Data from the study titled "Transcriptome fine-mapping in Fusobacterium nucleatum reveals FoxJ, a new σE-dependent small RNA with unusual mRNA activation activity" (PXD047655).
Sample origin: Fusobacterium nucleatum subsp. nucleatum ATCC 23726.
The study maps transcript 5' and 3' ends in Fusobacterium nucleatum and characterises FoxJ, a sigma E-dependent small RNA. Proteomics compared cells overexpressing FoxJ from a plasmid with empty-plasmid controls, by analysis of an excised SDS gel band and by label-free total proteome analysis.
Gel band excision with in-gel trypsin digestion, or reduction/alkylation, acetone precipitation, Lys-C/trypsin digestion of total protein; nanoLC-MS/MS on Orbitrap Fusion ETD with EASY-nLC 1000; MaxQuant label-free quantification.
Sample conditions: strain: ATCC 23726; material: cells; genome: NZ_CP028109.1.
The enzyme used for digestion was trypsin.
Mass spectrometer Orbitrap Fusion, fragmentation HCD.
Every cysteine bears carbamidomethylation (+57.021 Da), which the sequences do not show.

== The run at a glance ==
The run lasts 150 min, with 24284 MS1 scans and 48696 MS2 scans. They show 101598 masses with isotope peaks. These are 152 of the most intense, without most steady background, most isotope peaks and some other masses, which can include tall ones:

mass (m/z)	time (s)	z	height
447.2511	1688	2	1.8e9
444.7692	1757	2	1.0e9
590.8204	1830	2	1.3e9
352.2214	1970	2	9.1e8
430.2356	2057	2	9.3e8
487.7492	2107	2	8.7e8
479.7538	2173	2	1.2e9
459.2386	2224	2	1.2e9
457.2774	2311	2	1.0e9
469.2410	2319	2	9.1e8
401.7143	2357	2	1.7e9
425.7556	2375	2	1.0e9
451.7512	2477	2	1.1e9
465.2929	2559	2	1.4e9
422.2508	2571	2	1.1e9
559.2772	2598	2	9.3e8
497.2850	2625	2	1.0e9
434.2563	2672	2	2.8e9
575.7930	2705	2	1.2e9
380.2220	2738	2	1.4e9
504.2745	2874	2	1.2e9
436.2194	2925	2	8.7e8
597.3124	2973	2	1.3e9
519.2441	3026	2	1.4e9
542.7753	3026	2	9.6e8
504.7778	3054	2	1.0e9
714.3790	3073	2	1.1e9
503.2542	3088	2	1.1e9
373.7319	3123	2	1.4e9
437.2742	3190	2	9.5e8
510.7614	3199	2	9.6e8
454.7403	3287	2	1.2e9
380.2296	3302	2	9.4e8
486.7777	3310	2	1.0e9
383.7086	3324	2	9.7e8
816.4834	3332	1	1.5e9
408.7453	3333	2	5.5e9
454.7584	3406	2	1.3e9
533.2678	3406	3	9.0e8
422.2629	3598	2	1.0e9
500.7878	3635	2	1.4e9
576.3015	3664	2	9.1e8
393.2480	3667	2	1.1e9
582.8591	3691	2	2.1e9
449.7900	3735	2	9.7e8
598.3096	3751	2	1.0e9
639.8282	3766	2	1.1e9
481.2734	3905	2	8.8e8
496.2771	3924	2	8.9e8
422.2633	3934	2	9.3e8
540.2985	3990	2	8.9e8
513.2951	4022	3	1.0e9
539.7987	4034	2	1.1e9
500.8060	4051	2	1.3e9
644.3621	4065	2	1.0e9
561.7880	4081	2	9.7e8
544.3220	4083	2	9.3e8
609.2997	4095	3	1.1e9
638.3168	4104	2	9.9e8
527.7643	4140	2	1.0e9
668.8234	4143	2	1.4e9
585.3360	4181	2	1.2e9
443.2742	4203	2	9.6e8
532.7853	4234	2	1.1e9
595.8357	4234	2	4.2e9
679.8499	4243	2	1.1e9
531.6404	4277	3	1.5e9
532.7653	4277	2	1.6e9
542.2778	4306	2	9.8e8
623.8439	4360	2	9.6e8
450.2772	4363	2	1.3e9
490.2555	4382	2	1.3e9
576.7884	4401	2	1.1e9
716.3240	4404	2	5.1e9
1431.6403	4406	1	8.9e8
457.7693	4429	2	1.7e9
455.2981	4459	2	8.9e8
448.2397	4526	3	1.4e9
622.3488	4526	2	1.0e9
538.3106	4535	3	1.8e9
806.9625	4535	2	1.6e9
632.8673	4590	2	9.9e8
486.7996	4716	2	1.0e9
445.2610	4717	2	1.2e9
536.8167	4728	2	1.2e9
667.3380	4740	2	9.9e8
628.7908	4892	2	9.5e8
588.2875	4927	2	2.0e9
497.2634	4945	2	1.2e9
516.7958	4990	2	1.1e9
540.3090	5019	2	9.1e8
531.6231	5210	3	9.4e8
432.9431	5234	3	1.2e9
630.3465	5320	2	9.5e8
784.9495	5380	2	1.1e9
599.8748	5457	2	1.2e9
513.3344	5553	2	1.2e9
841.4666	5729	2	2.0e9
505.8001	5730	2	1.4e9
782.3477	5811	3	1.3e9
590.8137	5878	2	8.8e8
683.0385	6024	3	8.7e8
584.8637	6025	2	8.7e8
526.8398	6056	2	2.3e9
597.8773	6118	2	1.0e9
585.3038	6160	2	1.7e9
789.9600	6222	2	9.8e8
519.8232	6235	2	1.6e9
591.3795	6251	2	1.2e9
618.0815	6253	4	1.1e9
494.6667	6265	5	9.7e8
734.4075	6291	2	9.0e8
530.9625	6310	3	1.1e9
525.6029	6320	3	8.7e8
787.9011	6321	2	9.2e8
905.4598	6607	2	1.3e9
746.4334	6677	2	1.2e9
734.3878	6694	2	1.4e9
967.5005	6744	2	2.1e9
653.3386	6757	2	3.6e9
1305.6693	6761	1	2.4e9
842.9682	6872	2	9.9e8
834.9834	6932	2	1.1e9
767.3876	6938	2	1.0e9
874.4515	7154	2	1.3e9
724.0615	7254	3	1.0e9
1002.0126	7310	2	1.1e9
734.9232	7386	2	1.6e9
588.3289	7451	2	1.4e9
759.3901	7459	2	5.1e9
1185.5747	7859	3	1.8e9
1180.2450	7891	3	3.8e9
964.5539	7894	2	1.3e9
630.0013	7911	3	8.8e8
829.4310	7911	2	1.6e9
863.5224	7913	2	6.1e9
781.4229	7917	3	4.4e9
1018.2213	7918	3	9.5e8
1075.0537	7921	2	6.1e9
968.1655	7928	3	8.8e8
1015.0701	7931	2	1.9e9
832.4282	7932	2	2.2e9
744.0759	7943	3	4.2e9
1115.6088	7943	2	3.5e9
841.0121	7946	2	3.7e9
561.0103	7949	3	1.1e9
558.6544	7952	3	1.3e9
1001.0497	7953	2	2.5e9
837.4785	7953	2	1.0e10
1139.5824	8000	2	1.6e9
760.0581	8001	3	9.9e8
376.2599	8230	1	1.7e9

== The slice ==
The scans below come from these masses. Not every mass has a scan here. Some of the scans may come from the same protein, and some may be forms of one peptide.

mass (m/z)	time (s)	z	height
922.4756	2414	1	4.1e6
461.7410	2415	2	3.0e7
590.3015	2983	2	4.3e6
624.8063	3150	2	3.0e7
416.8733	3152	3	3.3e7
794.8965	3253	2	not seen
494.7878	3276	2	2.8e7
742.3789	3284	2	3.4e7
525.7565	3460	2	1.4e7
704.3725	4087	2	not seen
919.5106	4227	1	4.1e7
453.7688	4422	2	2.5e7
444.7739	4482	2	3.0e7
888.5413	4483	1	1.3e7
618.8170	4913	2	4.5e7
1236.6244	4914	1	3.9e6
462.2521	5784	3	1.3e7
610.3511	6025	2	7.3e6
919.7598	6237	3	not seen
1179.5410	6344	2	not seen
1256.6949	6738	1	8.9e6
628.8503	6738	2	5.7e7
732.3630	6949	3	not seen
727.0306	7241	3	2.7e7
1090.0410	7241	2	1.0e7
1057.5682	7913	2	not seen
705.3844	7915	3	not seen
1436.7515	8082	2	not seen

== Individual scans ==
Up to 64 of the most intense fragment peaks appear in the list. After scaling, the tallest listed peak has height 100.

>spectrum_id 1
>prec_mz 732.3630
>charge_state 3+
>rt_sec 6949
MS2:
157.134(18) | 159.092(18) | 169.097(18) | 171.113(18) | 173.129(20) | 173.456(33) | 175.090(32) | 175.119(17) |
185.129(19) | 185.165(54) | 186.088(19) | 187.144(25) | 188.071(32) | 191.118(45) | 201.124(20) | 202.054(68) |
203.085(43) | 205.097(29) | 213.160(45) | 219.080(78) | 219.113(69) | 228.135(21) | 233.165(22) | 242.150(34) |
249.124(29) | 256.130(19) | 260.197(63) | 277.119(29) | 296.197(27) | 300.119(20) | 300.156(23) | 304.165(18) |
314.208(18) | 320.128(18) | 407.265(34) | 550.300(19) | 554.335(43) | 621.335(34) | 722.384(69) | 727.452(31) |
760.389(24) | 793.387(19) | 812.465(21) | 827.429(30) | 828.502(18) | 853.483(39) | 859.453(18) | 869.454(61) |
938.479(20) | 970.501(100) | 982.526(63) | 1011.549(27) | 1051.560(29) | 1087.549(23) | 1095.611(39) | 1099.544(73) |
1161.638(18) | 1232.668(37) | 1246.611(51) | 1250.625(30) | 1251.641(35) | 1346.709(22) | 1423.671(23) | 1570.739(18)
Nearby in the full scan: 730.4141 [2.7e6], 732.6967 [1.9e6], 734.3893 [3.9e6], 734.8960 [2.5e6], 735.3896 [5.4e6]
Peptide: AM(ox)TSEEALNHLEGLEFFIK, probability 99%
Peaks accounted for:
ion	m/z
y2	260.20
y3	407.27
y4	554.34
y7	853.48
y8	982.53
y9	1095.61
y10	1232.67
y11	1346.71
y16^2	938.48
b2	219.08
b3	320.13
b3-64	256.13
internal-LEG	300.16

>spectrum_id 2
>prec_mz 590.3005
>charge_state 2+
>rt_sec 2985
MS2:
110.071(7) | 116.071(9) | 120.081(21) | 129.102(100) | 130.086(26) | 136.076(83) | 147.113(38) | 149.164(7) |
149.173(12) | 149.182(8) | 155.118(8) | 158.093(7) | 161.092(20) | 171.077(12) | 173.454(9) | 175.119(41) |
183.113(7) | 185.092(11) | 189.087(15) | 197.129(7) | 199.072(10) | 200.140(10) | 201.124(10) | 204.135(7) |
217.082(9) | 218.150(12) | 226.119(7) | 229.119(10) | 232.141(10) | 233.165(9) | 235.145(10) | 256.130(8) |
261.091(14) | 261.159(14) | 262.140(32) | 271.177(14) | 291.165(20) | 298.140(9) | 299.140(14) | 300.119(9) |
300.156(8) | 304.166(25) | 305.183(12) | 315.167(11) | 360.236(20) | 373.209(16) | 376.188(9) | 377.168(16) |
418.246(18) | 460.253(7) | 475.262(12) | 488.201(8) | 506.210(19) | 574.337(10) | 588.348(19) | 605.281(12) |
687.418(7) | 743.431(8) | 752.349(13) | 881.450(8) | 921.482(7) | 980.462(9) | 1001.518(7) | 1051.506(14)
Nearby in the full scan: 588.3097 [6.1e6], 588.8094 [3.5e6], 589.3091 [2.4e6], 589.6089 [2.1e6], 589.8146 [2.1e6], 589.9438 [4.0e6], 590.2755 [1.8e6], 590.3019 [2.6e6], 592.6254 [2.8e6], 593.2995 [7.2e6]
Peptide: KADIFVEN(deam)DK, probability 98%
Peaks accounted for:
ion	m/z
y1	147.11
y2	262.14
y3	377.17
y4	506.21
y5	605.28
y6	752.35
y8	980.46
y9	1051.51
b2	200.14
b3	315.17
y1-18	129.10
y1-17	130.09
y4-18	488.20
b2-17	183.11
b3-17	298.14
internal-ADI	300.16
internal-DIF	376.19
F immonium	120.08

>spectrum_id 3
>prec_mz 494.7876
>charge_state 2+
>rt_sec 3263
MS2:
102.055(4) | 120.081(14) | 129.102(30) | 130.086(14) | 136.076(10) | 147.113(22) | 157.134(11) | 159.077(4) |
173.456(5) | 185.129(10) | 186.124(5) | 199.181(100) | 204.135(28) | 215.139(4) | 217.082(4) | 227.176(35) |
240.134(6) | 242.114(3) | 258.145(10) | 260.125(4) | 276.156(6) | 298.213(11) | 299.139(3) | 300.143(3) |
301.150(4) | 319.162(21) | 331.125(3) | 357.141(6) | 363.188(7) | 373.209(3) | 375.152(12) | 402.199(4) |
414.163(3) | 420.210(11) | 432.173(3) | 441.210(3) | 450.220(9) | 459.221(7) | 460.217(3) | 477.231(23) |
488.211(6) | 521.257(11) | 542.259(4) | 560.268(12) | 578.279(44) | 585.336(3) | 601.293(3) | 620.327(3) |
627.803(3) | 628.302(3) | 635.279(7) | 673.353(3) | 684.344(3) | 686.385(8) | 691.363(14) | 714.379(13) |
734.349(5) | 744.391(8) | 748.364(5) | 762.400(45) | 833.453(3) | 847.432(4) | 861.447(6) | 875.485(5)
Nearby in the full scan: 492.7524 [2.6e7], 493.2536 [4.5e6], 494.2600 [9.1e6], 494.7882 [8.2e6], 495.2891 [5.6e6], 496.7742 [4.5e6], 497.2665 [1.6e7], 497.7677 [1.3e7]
Peptide: IIAITGTN(deam)GK, probability 99%
Peaks accounted for:
ion	m/z
y1	147.11
y2	204.14
y3	319.16
y4	420.21
y5	477.23
y6	578.28
y7	691.36
y8	762.40
y9	875.49
b2	227.18
b3	298.21
y1-18	129.10
y1-17	130.09
y2-18	186.12
y3-18	301.15
y4-18	402.20
y5-18	459.22
y6-18	560.27
y7-18	673.35
y8-18	744.39
a2	199.18
internal-IA-28	157.13
internal-TG	159.08
internal-IA	185.13
internal-IT	215.14
internal-TN(deam)	217.08
internal-TGT-18	242.11
internal-TGT	260.13
internal-GTN(deam)G	331.13
internal-ITGT	373.21
internal-TGTN(deam)	375.15

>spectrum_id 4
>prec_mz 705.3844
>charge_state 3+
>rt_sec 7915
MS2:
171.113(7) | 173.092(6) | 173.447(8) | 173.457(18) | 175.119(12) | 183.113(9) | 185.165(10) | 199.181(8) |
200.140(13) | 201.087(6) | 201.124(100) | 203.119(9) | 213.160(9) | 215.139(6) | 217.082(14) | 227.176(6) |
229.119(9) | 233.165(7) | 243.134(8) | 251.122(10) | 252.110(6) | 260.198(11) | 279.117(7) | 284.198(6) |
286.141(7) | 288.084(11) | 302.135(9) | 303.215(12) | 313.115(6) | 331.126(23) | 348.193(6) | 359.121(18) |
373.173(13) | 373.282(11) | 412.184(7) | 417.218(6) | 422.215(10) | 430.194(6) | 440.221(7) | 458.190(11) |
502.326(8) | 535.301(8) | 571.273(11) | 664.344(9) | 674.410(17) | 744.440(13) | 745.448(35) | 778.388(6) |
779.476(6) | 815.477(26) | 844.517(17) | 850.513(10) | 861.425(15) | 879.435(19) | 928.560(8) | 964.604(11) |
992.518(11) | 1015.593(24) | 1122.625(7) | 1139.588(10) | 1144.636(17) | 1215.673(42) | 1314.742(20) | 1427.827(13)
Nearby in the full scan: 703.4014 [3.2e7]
Peptide: GIHNLENTLFMVATAEILK, probability 99%
Peaks accounted for:
ion	m/z
y2	260.20
y3	373.28
y4	502.33
y6	674.41
y7	745.45
y8	844.52
y10	1122.63
b2	171.11
b4	422.22
b5	535.30
b6	664.34
b7	778.39
b8	879.44
b8^2	440.22
b9	992.52
b10	1139.59
b8-18	861.43
internal-TAE	302.14
internal-ATAE	373.17
Apparently also in the isolation window: DLNGDAVLVAESIAAQIEKR, charge 3, m/z 704.71; its peaks: y1 175.12, b2 229.12, y2 303.22, y6 744.44, y7 815.48, y8 928.56, y9 1015.59, y10 1144.64, y11 1215.67, y12 1314.74, y13 1427.83

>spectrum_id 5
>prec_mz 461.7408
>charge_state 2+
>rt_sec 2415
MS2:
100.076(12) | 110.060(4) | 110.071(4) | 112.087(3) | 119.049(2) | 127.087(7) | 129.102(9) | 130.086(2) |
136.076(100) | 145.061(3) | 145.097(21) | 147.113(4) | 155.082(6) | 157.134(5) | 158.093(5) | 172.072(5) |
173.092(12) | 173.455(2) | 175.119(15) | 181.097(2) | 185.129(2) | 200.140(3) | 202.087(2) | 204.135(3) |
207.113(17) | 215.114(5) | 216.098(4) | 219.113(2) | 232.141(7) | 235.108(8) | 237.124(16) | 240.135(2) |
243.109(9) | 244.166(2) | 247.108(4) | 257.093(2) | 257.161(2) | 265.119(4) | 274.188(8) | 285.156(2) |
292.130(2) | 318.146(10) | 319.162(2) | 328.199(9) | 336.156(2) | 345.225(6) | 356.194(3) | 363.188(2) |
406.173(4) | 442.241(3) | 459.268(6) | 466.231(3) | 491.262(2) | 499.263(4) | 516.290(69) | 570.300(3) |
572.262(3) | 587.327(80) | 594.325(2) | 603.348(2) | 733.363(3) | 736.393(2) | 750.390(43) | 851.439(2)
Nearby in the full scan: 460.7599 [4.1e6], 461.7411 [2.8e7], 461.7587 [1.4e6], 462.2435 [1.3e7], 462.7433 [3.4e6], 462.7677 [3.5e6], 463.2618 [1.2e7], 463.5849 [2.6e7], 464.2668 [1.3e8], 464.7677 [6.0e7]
Peptide: ATYAGNIGR, probability 99%
Peaks accounted for:
ion	m/z
y1	175.12
y2	232.14
y3	345.23
y4	459.27
y5	516.29
y6	587.33
y7	750.39
y8	851.44
b2	173.09
b3	336.16
y1-17	158.09
y2-17	215.11
y3-17	328.20
y4-17	442.24
y5-17	499.26
y6-17	570.30
y7-17	733.36
b2-18	155.08
b3-18	318.15
a2	145.10
internal-GN	172.07
internal-YA-28	207.11
internal-YA	235.11
internal-TY-28	237.12
internal-AGN	243.11
internal-TY-18	247.11
internal-TY	265.12
internal-GNI	285.16
internal-YAG	292.13
internal-AGNI	356.19
internal-YAGN	406.17
R-17 immonium	112.09
Y immonium	136.08

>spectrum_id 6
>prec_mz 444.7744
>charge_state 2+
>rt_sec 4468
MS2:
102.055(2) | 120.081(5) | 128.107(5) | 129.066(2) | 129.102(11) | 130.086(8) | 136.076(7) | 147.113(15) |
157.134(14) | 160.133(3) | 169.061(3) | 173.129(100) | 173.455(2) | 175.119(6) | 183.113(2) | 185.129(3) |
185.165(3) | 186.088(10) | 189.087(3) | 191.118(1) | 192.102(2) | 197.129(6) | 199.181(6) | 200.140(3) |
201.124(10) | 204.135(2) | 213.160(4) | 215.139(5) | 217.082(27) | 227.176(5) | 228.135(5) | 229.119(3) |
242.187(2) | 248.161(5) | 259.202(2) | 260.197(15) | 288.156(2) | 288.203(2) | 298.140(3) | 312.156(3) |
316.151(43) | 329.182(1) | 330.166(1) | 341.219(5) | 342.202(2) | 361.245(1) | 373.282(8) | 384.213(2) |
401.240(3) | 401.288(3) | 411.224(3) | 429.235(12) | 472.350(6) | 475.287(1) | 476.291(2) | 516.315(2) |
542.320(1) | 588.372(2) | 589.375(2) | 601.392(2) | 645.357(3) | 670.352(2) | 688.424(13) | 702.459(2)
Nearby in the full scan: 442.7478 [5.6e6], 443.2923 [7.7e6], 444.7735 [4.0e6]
Peptide: SLSEVLLK, probability 95%
Peaks accounted for:
ion	m/z
y1	147.11
y2	260.20
y3	373.28
y4	472.35
y5	601.39
y6	688.42
b2	201.12
b3	288.16
y1-18	129.10
y1-17	130.09
y2-18	242.19
b2-18	183.11
a2	173.13
internal-VL-28	185.17
internal-SE-28	189.09
internal-LL-28	199.18
internal-VL	213.16
internal-SE	217.08
internal-LL	227.18
internal-EV	229.12
internal-SEV-18	298.14
internal-LSE-18	312.16
internal-SEV	316.15
internal-LSE	330.17
internal-EVL	342.20
internal-LSEV	429.24
E immonium	102.06

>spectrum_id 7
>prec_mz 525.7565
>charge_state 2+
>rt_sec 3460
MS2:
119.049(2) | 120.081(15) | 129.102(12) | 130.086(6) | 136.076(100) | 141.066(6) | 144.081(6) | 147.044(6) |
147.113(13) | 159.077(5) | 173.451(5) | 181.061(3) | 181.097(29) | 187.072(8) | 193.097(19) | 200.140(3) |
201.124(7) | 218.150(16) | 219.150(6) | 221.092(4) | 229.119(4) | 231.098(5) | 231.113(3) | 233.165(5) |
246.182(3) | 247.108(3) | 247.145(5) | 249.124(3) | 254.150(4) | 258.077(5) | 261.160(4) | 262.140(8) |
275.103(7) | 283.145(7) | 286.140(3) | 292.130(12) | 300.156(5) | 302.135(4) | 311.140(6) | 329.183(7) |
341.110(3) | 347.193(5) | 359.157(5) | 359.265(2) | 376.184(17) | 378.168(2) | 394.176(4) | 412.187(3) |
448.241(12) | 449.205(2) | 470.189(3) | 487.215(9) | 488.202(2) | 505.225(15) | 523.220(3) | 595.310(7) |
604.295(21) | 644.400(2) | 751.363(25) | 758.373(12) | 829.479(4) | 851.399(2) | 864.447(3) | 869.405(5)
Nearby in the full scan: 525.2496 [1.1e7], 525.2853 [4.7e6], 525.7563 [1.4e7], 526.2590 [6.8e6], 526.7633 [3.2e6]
Peptide: ADIFVENDK, probability 90%
Peaks accounted for:
ion	m/z
y1	147.11
y2	262.14
y3	376.18
y4	505.23
y5	604.30
y6	751.36
y7	864.45
b2	187.07
b3	300.16
y1-18	129.10
y1-17	130.09
y3-17	359.16
y4-18	487.22
y4-17	488.20
a2	159.08
F immonium	120.08
Apparently also in the isolation window: YQYFTEAK, charge 2, m/z 525.25; its peaks: y2 218.15, b2 292.13, y3 347.19, y4 448.24, y5 595.31, y6 758.37

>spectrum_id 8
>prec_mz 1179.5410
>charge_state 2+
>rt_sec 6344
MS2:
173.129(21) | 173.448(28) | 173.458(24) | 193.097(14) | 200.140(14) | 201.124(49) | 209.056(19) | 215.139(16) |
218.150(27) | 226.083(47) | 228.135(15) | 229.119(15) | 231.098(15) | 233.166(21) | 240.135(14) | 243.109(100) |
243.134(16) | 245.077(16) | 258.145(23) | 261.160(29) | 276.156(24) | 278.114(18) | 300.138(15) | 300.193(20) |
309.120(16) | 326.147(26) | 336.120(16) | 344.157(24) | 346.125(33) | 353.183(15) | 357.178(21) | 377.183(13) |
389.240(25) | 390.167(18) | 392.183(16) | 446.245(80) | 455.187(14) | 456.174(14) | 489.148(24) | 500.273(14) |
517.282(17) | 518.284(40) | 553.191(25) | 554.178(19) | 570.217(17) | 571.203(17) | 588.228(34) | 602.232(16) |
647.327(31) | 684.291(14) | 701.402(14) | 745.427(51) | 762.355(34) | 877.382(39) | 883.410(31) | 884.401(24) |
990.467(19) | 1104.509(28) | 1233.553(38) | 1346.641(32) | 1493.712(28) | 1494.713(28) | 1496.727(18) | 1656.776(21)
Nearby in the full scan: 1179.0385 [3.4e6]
Peptide: NQTEDLYFIENIDDEEIEK isolated at M+1, probability 99%
Peaks accounted for:
ion	m/z
y2	276.16
y3	389.24
y4	518.28
y5	647.33
y6	762.36
y7	877.38
y8	990.47
y9	1104.51
y10	1233.55
y11	1346.64
y12	1493.71
y13	1656.78
b2	243.11
b3	344.16
b5	588.23
y2-18	258.15
y4-18	500.27
b2-17	226.08
b3-18	326.15
b4-18	455.19
b4-17	456.17
b5-18	570.22
b5-17	571.20
b6-17	684.29
internal-NI-28	200.14
internal-DL-28	201.12
internal-IE-28	215.14
internal-NI	228.14
internal-DL	229.12
internal-TE	231.10
internal-FI-28	233.17
internal-IE	243.13
internal-ED	245.08
internal-FI	261.16
internal-TED	346.13
internal-IEN	357.18
internal-DLY	392.18
internal-DDEE	489.15
y12 isotope	1494.71

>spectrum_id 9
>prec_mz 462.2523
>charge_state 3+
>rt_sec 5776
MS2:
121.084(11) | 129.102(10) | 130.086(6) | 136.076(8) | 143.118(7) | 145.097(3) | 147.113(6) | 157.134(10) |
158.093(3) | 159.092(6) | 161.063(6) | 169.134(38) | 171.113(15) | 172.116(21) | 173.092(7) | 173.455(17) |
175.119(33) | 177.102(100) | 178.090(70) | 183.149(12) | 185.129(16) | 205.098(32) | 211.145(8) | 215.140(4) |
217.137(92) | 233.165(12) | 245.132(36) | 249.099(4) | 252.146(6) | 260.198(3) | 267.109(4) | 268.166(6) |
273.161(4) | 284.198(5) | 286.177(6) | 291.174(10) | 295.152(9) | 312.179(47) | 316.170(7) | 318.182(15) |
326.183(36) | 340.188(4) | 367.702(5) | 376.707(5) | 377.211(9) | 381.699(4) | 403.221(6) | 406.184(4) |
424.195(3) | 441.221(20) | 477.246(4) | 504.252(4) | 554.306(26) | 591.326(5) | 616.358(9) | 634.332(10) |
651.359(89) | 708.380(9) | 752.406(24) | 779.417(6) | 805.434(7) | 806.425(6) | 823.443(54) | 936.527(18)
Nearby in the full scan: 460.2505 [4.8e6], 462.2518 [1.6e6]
Peptide: GFLMIATPLEHR, probability 99%
Peaks accounted for:
ion	m/z
y1	175.12
y2	312.18
y3	441.22
y4	554.31
y5	651.36
y5^2	326.18
y6	752.41
y6^2	376.71
y7	823.44
y8	936.53
b2	205.10
b3	318.18
y1-17	158.09
y2-17	295.15
y3-17	424.20
y5-17	634.33
y6-18^2	367.70
y7-18	805.43
y7-17	806.43
y7-18^2	403.22
a2	177.10
internal-AT-28	145.10
internal-IA-28	157.13
internal-AT	173.09
internal-PL-28	183.15
internal-IA	185.13
internal-PL	211.15
internal-LM-28	217.14
internal-LM	245.13
internal-EH-18	249.10
internal-EH	267.11
internal-IAT-18	268.17
internal-IAT	286.18
internal-MIA	316.17
internal-PLE	340.19
internal-PLEH	477.25

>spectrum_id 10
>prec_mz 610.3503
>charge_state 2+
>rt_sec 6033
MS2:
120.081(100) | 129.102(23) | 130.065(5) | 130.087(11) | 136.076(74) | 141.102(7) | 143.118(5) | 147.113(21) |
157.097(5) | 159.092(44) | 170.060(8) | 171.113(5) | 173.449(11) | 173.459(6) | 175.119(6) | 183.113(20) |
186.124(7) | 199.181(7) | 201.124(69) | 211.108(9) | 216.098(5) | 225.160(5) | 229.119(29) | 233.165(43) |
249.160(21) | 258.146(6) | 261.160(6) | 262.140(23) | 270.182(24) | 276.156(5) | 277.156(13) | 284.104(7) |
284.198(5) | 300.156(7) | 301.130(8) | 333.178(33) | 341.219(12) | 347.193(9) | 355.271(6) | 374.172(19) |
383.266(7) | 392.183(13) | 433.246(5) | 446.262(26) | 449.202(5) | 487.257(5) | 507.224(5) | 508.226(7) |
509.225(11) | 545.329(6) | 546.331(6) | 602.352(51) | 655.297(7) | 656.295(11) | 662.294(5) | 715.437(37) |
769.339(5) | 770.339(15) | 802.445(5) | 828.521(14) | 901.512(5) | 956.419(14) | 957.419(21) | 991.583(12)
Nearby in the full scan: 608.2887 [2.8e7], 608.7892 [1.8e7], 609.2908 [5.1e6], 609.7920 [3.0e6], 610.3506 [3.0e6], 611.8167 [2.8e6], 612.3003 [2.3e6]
Peptide: EVYLIGVIADK, probability 99%
Peaks accounted for:
ion	m/z
y1	147.11
y2	262.14
y3	333.18
y4	446.26
y5	545.33
y6	602.35
y7	715.44
y8	828.52
y9	991.58
b2	229.12
b3	392.18
y1-18	129.10
y1-17	130.09
b2-18	211.11
b3-18	374.17
b4-18	487.26
a2	201.12
internal-IG-28	143.12
internal-GV	157.10
internal-IG	171.11
internal-YL-28	249.16
internal-IGV	270.18
internal-YL	277.16
internal-LIG	284.20
internal-IAD	300.16
internal-GVIA	341.22
internal-LIGV	383.27
Y immonium	136.08

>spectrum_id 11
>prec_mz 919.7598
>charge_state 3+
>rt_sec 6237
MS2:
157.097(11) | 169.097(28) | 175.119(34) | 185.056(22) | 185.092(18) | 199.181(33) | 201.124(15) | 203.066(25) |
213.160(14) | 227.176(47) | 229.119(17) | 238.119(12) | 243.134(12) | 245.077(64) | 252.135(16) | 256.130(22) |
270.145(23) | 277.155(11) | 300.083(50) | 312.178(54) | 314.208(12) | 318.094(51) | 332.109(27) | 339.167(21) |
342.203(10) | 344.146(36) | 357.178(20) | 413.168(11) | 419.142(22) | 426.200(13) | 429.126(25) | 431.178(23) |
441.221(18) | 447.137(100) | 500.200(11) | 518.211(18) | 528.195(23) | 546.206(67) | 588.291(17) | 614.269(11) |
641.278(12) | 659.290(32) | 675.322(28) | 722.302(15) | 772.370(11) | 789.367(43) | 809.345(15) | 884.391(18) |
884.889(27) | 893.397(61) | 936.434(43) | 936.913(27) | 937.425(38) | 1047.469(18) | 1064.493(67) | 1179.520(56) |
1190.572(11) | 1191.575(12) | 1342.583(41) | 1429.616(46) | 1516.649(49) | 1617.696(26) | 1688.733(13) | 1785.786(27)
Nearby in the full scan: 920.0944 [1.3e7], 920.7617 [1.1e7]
Peptide: DSDEVILLSPATSSYDQFNSFEHR, probability 99%
Peaks accounted for:
ion	m/z
y1	175.12
y2	312.18
y3	441.22
y4	588.29
y5	675.32
y6	789.37
y7	936.43
y8	1064.49
y9	1179.52
y10	1342.58
y11	1429.62
y12	1516.65
y13	1617.70
y13^2	809.35
y14	1688.73
y15	1785.79
y15^2	893.40
y16^2	936.91
b2	203.07
b3	318.09
b4	447.14
b5	546.21
b6	659.29
b7	772.37
y8-17	1047.47
y15-18^2	884.39
y15-17^2	884.89
b2-18	185.06
b3-18	300.08
b4-18	429.13
b5-18	528.20
b6-18	641.28
a4	419.14
a5	518.21
internal-SP-28	157.10
internal-PA	169.10
internal-SP	185.09
internal-IL-28	199.18
internal-LS	201.12
internal-VI	213.16
internal-IL	227.18
internal-EV	229.12
internal-SPA-18	238.12
internal-DE	245.08
internal-PAT-18	252.14
internal-SPA	256.13
internal-PAT	270.15
internal-LLS	314.21
internal-SDE	332.11
internal-EVI	342.20
internal-DEV	344.15
internal-SPAT	357.18
internal-SDEV	431.18

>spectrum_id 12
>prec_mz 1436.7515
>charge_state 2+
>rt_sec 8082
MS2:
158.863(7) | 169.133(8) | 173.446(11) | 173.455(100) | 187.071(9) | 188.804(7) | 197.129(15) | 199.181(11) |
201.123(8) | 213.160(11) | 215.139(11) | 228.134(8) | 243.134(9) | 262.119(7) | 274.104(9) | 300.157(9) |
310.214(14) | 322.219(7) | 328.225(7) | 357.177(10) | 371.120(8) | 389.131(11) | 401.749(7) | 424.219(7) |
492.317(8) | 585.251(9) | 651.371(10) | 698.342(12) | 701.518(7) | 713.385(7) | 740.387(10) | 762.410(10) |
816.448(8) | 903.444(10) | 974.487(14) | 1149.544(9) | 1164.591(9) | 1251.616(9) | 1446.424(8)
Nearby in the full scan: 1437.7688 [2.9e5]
Peptide: none found

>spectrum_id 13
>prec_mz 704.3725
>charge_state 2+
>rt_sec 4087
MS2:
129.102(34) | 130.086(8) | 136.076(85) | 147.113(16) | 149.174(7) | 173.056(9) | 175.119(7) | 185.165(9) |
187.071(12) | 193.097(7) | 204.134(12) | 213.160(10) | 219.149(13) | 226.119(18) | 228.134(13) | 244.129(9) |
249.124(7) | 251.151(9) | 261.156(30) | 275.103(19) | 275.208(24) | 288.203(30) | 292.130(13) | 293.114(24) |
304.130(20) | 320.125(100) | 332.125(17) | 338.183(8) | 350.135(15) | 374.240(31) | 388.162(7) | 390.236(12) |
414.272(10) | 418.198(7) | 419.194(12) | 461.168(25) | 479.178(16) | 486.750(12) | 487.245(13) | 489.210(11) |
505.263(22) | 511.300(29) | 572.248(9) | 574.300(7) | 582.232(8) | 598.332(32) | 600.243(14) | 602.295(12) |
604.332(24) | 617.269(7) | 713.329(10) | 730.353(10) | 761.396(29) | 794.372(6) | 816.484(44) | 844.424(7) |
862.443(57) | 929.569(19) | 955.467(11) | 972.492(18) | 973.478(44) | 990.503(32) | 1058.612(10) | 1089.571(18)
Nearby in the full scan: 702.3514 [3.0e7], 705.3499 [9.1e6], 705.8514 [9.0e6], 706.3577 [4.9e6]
Peptide: EGYEIIVVDDKK, probability 99%
Peaks accounted for:
ion	m/z
y1	147.11
y2	275.21
y3	390.24
y4	505.26
y5	604.33
y7	816.48
y8	929.57
y9	1058.61
b2	187.07
b3	350.14
b4	479.18
y1-18	129.10
y1-17	130.09
b3-18	332.13
b4-18	461.17
Y immonium	136.08
Apparently also in the isolation window: DGFVQTYSHLGGK, charge 2, m/z 704.85; its peaks: b2 173.06, y2 204.13, y3 261.16, b3 320.13, y4 374.24, b4 419.19, y5 511.30, y6 598.33, y7 761.40, y8 862.44, y9 990.50, y10 1089.57

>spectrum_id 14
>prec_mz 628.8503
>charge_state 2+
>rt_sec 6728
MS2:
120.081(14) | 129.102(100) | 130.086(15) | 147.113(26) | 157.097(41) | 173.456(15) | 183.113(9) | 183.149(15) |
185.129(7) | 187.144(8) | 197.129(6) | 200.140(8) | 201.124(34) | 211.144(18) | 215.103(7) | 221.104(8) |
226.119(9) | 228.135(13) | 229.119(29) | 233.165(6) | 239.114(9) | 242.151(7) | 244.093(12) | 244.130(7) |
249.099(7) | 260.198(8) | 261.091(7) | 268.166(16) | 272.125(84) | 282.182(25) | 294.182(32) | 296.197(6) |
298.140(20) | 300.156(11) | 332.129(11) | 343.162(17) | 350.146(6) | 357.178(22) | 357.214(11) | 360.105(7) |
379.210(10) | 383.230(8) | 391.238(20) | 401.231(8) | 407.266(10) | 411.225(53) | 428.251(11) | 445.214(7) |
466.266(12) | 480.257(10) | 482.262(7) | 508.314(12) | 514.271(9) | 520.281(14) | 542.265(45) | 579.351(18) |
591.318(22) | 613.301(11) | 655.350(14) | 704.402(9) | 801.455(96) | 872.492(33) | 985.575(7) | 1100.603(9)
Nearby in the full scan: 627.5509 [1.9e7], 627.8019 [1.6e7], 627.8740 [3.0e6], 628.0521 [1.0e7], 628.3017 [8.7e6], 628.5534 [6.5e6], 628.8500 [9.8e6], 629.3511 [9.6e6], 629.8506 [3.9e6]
Peptide: GVDLAPLAEMIK, probability 99%
Peaks accounted for:
ion	m/z
y1	147.11
y2	260.20
y3	391.24
y4	520.28
y5	591.32
y6	704.40
y7	801.46
y7^2	401.23
y8	872.49
y9	985.58
y10	1100.60
b2	157.10
b3	272.13
y1-17	130.09
a2	129.10
a3	244.13
internal-PL-28	183.15
internal-LA	185.13
internal-DL-28	201.12
internal-PL	211.14
internal-VD	215.10
internal-DL	229.12
internal-EM	261.09
internal-LAP	282.18
internal-DLA	300.16
internal-AEM	332.13
internal-PLAE	411.23
internal-LAEM	445.21
internal-PLAEM	542.27
internal-PLAEMI	655.35
Apparently also in the isolation window: IQHTMEENMDKVDEDIATLFK, charge 4, m/z 627.55; its peaks: b2 242.15, y2 294.18, b3 379.21, y3 407.27, b4 480.26, y4 508.31, y5 579.35

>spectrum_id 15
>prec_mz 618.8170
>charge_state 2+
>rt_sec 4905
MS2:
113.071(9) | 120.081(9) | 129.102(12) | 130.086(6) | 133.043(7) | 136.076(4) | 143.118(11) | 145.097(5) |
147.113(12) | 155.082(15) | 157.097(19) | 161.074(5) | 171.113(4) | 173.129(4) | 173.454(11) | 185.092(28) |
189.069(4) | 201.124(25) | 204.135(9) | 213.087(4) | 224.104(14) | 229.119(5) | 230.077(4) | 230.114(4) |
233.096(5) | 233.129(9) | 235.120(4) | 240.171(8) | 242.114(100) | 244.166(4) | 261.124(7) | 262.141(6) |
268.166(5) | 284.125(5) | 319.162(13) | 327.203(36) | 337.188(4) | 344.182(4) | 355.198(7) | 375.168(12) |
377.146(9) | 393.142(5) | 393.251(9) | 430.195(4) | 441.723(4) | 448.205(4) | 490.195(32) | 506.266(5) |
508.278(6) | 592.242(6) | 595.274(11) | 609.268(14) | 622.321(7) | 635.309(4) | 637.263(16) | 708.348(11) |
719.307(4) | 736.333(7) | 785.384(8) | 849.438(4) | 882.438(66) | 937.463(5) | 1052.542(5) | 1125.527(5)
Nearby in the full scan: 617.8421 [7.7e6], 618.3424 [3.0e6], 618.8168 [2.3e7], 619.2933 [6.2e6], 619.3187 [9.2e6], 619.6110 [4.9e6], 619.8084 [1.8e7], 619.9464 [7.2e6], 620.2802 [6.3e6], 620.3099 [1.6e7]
Peptide: SPGIPYNDFVK, probability 99%
Peaks accounted for:
ion	m/z
y1	147.11
y3	393.25
y4	508.28
y5	622.32
y6	785.38
y7	882.44
y7^2	441.72
y9	1052.54
b2	185.09
b3	242.11
b4	355.20
y1-18	129.10
y1-17	130.09
b3-18	224.10
b4-18	337.19
a2	157.10
a4	327.20
internal-PG	155.08
internal-ND	230.08
internal-PY-28	233.13
internal-PY	261.12
internal-PGI	268.17
internal-PYN	375.17
internal-NDF	377.15
internal-YND	393.14
internal-PYND	490.20
internal-PYNDF	637.26
internal-PYNDFV	736.33
F immonium	120.08
Y immonium	136.08
Apparently also in the isolation window: IGMTQIFEDGK, charge 2, m/z 619.81; its peaks: b2 171.11, y2 204.14, y3 319.16, y4 448.21, y5 595.27, y8 937.46, y10 1125.53

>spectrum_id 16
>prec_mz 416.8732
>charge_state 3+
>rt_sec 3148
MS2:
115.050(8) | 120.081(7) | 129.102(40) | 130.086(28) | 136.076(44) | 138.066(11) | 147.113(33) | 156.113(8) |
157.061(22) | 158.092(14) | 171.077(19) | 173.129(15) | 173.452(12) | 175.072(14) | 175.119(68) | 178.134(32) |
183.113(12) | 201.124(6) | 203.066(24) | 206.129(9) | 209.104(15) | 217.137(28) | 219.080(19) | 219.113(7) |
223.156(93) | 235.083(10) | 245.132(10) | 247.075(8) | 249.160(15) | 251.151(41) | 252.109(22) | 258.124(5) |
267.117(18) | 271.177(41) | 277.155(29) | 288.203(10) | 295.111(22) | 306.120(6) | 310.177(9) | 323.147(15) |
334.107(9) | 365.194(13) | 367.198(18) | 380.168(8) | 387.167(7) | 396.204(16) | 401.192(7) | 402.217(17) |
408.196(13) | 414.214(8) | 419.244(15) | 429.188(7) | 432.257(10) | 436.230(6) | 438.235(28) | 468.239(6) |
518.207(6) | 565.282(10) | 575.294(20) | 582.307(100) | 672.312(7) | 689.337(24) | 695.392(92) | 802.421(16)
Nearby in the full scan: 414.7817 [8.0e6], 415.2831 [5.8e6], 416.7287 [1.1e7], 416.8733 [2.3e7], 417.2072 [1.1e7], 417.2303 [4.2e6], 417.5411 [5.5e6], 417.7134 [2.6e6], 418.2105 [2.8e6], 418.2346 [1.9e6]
Peptide: ISDMLNHAGYK, probability 99%
Peaks accounted for:
ion	m/z
y1	147.11
y2	310.18
y3	367.20
y4	438.24
y5	575.29
y6	689.34
y7	802.42
b2	201.12
y1-18	129.10
y1-17	130.09
y6-17	672.31
b2-18	183.11
a2	173.13
internal-NHA	323.15
internal-SDM	334.11
internal-LNH	365.19
internal-NHAG	380.17
internal-HAGY	429.19
internal-LNHA	436.23
Y immonium	136.08

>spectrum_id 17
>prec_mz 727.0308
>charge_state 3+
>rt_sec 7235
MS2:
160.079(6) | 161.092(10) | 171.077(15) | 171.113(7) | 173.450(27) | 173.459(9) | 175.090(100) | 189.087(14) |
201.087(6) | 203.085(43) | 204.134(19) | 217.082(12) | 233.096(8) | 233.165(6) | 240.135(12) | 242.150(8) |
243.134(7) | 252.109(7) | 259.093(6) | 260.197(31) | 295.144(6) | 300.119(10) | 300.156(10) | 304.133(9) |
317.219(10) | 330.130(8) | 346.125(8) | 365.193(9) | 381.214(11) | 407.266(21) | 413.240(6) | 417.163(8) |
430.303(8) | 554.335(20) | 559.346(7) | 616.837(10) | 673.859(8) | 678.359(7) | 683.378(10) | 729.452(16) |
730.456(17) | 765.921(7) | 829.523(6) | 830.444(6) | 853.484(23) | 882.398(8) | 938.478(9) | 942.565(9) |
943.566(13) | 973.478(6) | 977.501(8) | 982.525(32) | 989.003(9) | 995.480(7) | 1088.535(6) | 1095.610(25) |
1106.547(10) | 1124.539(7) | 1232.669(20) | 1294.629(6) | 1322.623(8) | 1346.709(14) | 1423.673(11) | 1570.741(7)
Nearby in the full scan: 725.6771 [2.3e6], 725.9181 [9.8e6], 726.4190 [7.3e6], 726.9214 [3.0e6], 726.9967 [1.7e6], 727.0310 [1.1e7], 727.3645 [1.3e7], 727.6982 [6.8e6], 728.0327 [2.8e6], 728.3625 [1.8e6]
Compared with scan 1, this peptide measures about 16.00 Da lighter. The peaks in common include that scan's y3, y4, y7, y8, y9, y10, y11 and y16^2. Shifted by that mass: that scan's b2 to 203.09, b3 to 304.13.
Peptide: AMTSEEALNHLEGLEFFIK, probability 99%
Peaks accounted for:
ion	m/z
y2	260.20
y3	407.27
y3^2	204.13
y4	554.34
y5	683.38
y7	853.48
y8	982.53
y9	1095.61
y10	1232.67
y10^2	616.84
y11	1346.71
y11^2	673.86
y13^2	765.92
y14^2	830.44
y16^2	938.48
y17^2	989.00
b2	203.09
b3	304.13
a2	175.09
internal-TS-28	161.09
internal-TS-18	171.08
internal-GL	171.11
internal-TS	189.09
internal-EA	201.09
internal-SE	217.08
internal-MT	233.10
internal-LE	243.13
internal-NH	252.11
internal-EE	259.09
internal-FF	295.14
internal-LEG	300.16
internal-EEA	330.13
internal-SEE	346.13
internal-LNH	365.19
internal-LEGL	413.24
internal-SEEA	417.16

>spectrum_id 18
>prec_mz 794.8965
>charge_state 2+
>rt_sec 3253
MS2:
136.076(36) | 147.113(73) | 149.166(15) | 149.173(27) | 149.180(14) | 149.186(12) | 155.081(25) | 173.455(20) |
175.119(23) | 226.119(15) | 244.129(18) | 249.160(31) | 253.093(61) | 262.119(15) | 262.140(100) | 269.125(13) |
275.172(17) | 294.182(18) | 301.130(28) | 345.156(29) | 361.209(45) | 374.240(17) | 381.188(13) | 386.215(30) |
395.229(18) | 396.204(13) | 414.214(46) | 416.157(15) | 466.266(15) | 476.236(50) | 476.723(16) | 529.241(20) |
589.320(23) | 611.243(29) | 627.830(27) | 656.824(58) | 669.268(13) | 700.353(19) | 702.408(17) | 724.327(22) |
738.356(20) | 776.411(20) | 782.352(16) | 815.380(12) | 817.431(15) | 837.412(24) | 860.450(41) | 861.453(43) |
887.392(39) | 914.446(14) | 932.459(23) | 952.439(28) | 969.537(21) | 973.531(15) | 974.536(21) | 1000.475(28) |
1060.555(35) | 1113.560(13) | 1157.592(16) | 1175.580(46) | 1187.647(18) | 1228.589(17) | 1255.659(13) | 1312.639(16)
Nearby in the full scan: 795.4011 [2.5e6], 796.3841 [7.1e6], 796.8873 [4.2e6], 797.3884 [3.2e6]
Peptide: IYHDKDDIIDVDK, probability 99%
Peaks accounted for:
ion	m/z
y1	147.11
y2	262.14
y3	361.21
y4	476.24
y5	589.32
y6	702.41
y7	817.43
y8	932.46
y9	1060.56
y10	1175.58
y11	1312.64
y11^2	656.82
y12^2	738.36
b3	414.21
b4	529.24
b7	887.39
b8	1000.48
b9	1113.56
b10	1228.59
y2-18	244.13
y8-18	914.45
b3-18	396.20
a2	249.16
a3	386.22
internal-HD	253.09
internal-YH	301.13
internal-HDK	381.19
internal-YHD	416.16
Y immonium	136.08

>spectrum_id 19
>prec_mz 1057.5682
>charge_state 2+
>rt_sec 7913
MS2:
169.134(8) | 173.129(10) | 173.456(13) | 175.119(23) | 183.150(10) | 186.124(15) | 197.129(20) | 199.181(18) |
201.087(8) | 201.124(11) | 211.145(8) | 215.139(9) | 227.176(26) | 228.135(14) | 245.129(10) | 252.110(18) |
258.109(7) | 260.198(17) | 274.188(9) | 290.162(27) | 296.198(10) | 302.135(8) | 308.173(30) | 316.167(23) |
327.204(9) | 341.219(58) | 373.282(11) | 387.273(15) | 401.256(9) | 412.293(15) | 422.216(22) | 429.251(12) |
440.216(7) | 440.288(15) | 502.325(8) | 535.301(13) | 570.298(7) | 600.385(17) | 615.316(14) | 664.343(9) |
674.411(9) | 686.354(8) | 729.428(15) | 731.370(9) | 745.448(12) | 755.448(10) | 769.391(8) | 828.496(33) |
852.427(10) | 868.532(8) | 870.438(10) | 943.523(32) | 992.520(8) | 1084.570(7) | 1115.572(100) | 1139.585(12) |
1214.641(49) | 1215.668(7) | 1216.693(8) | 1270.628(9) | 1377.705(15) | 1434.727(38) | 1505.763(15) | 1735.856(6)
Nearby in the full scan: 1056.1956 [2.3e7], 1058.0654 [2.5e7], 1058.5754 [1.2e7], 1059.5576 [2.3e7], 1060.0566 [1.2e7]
The same neutral mass as scan 4, at another charge and at about the same time. Shared peaks include scan 4's b6, b9, b10, y2, y3, y4, y6 and y7.
Peptide: GIHNLENTLFMVATAEILK, probability 99%
Peaks accounted for:
ion	m/z
y2	260.20
y3	373.28
y4	502.33
y6	674.41
y7	745.45
b3	308.17
b4	422.22
b5	535.30
b6	664.34
b9	992.52
b10	1139.59
b10^2	570.30
b11	1270.63
b3-18	290.16

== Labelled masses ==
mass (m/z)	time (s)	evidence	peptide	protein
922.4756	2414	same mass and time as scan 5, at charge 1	ATYAGNIGR	murD
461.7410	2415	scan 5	ATYAGNIGR	murD
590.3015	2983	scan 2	KADIFVEN(deam)DK	murD
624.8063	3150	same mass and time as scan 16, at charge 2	ISDMLNHAGYK	murD
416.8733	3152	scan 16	ISDMLNHAGYK	murD
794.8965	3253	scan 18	IYHDKDDIIDVDK	murD
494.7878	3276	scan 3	IIAITGTN(deam)GK	murD
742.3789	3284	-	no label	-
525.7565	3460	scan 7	ADIFVENDK	murD
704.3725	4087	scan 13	EGYEIIVVDDKK	a variant or close relative of murD
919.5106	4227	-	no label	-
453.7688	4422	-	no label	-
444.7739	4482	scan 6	SLSEVLLK	murD
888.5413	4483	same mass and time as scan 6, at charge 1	SLSEVLLK	murD
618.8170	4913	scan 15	SPGIPYNDFVK	murD
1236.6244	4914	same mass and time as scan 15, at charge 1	SPGIPYNDFVK	murD
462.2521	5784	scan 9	GFLMIATPLEHR	a variant or close relative of murD
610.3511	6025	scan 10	EVYLIGVIADK	murD
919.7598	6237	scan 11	DSDEVILLSPATSSYDQFNSFEHR	murD
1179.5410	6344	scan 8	NQTEDLYFIENIDDEEIEK isolated at M+1	murD
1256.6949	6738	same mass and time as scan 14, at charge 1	GVDLAPLAEMIK	murD
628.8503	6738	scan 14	GVDLAPLAEMIK	murD
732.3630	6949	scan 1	AM(ox)TSEEALNHLEGLEFFIK	murD
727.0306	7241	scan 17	AMTSEEALNHLEGLEFFIK	murD
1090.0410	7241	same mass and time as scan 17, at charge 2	AMTSEEALNHLEGLEFFIK	murD
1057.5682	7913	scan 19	GIHNLENTLFMVATAEILK	murD
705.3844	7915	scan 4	GIHNLENTLFMVATAEILK	murD
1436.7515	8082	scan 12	no label	-

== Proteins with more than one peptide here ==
- Scans 1, 2, 3, 4, 5, 6, 7, 8, 9, 10, 11, 13, 14, 15, 16, 17, 18 and 19: 16 peptides of UDP-N-acetylmuramoylalanine--D-glutamate ligase (murD, Q8RDQ1) or of its close relatives.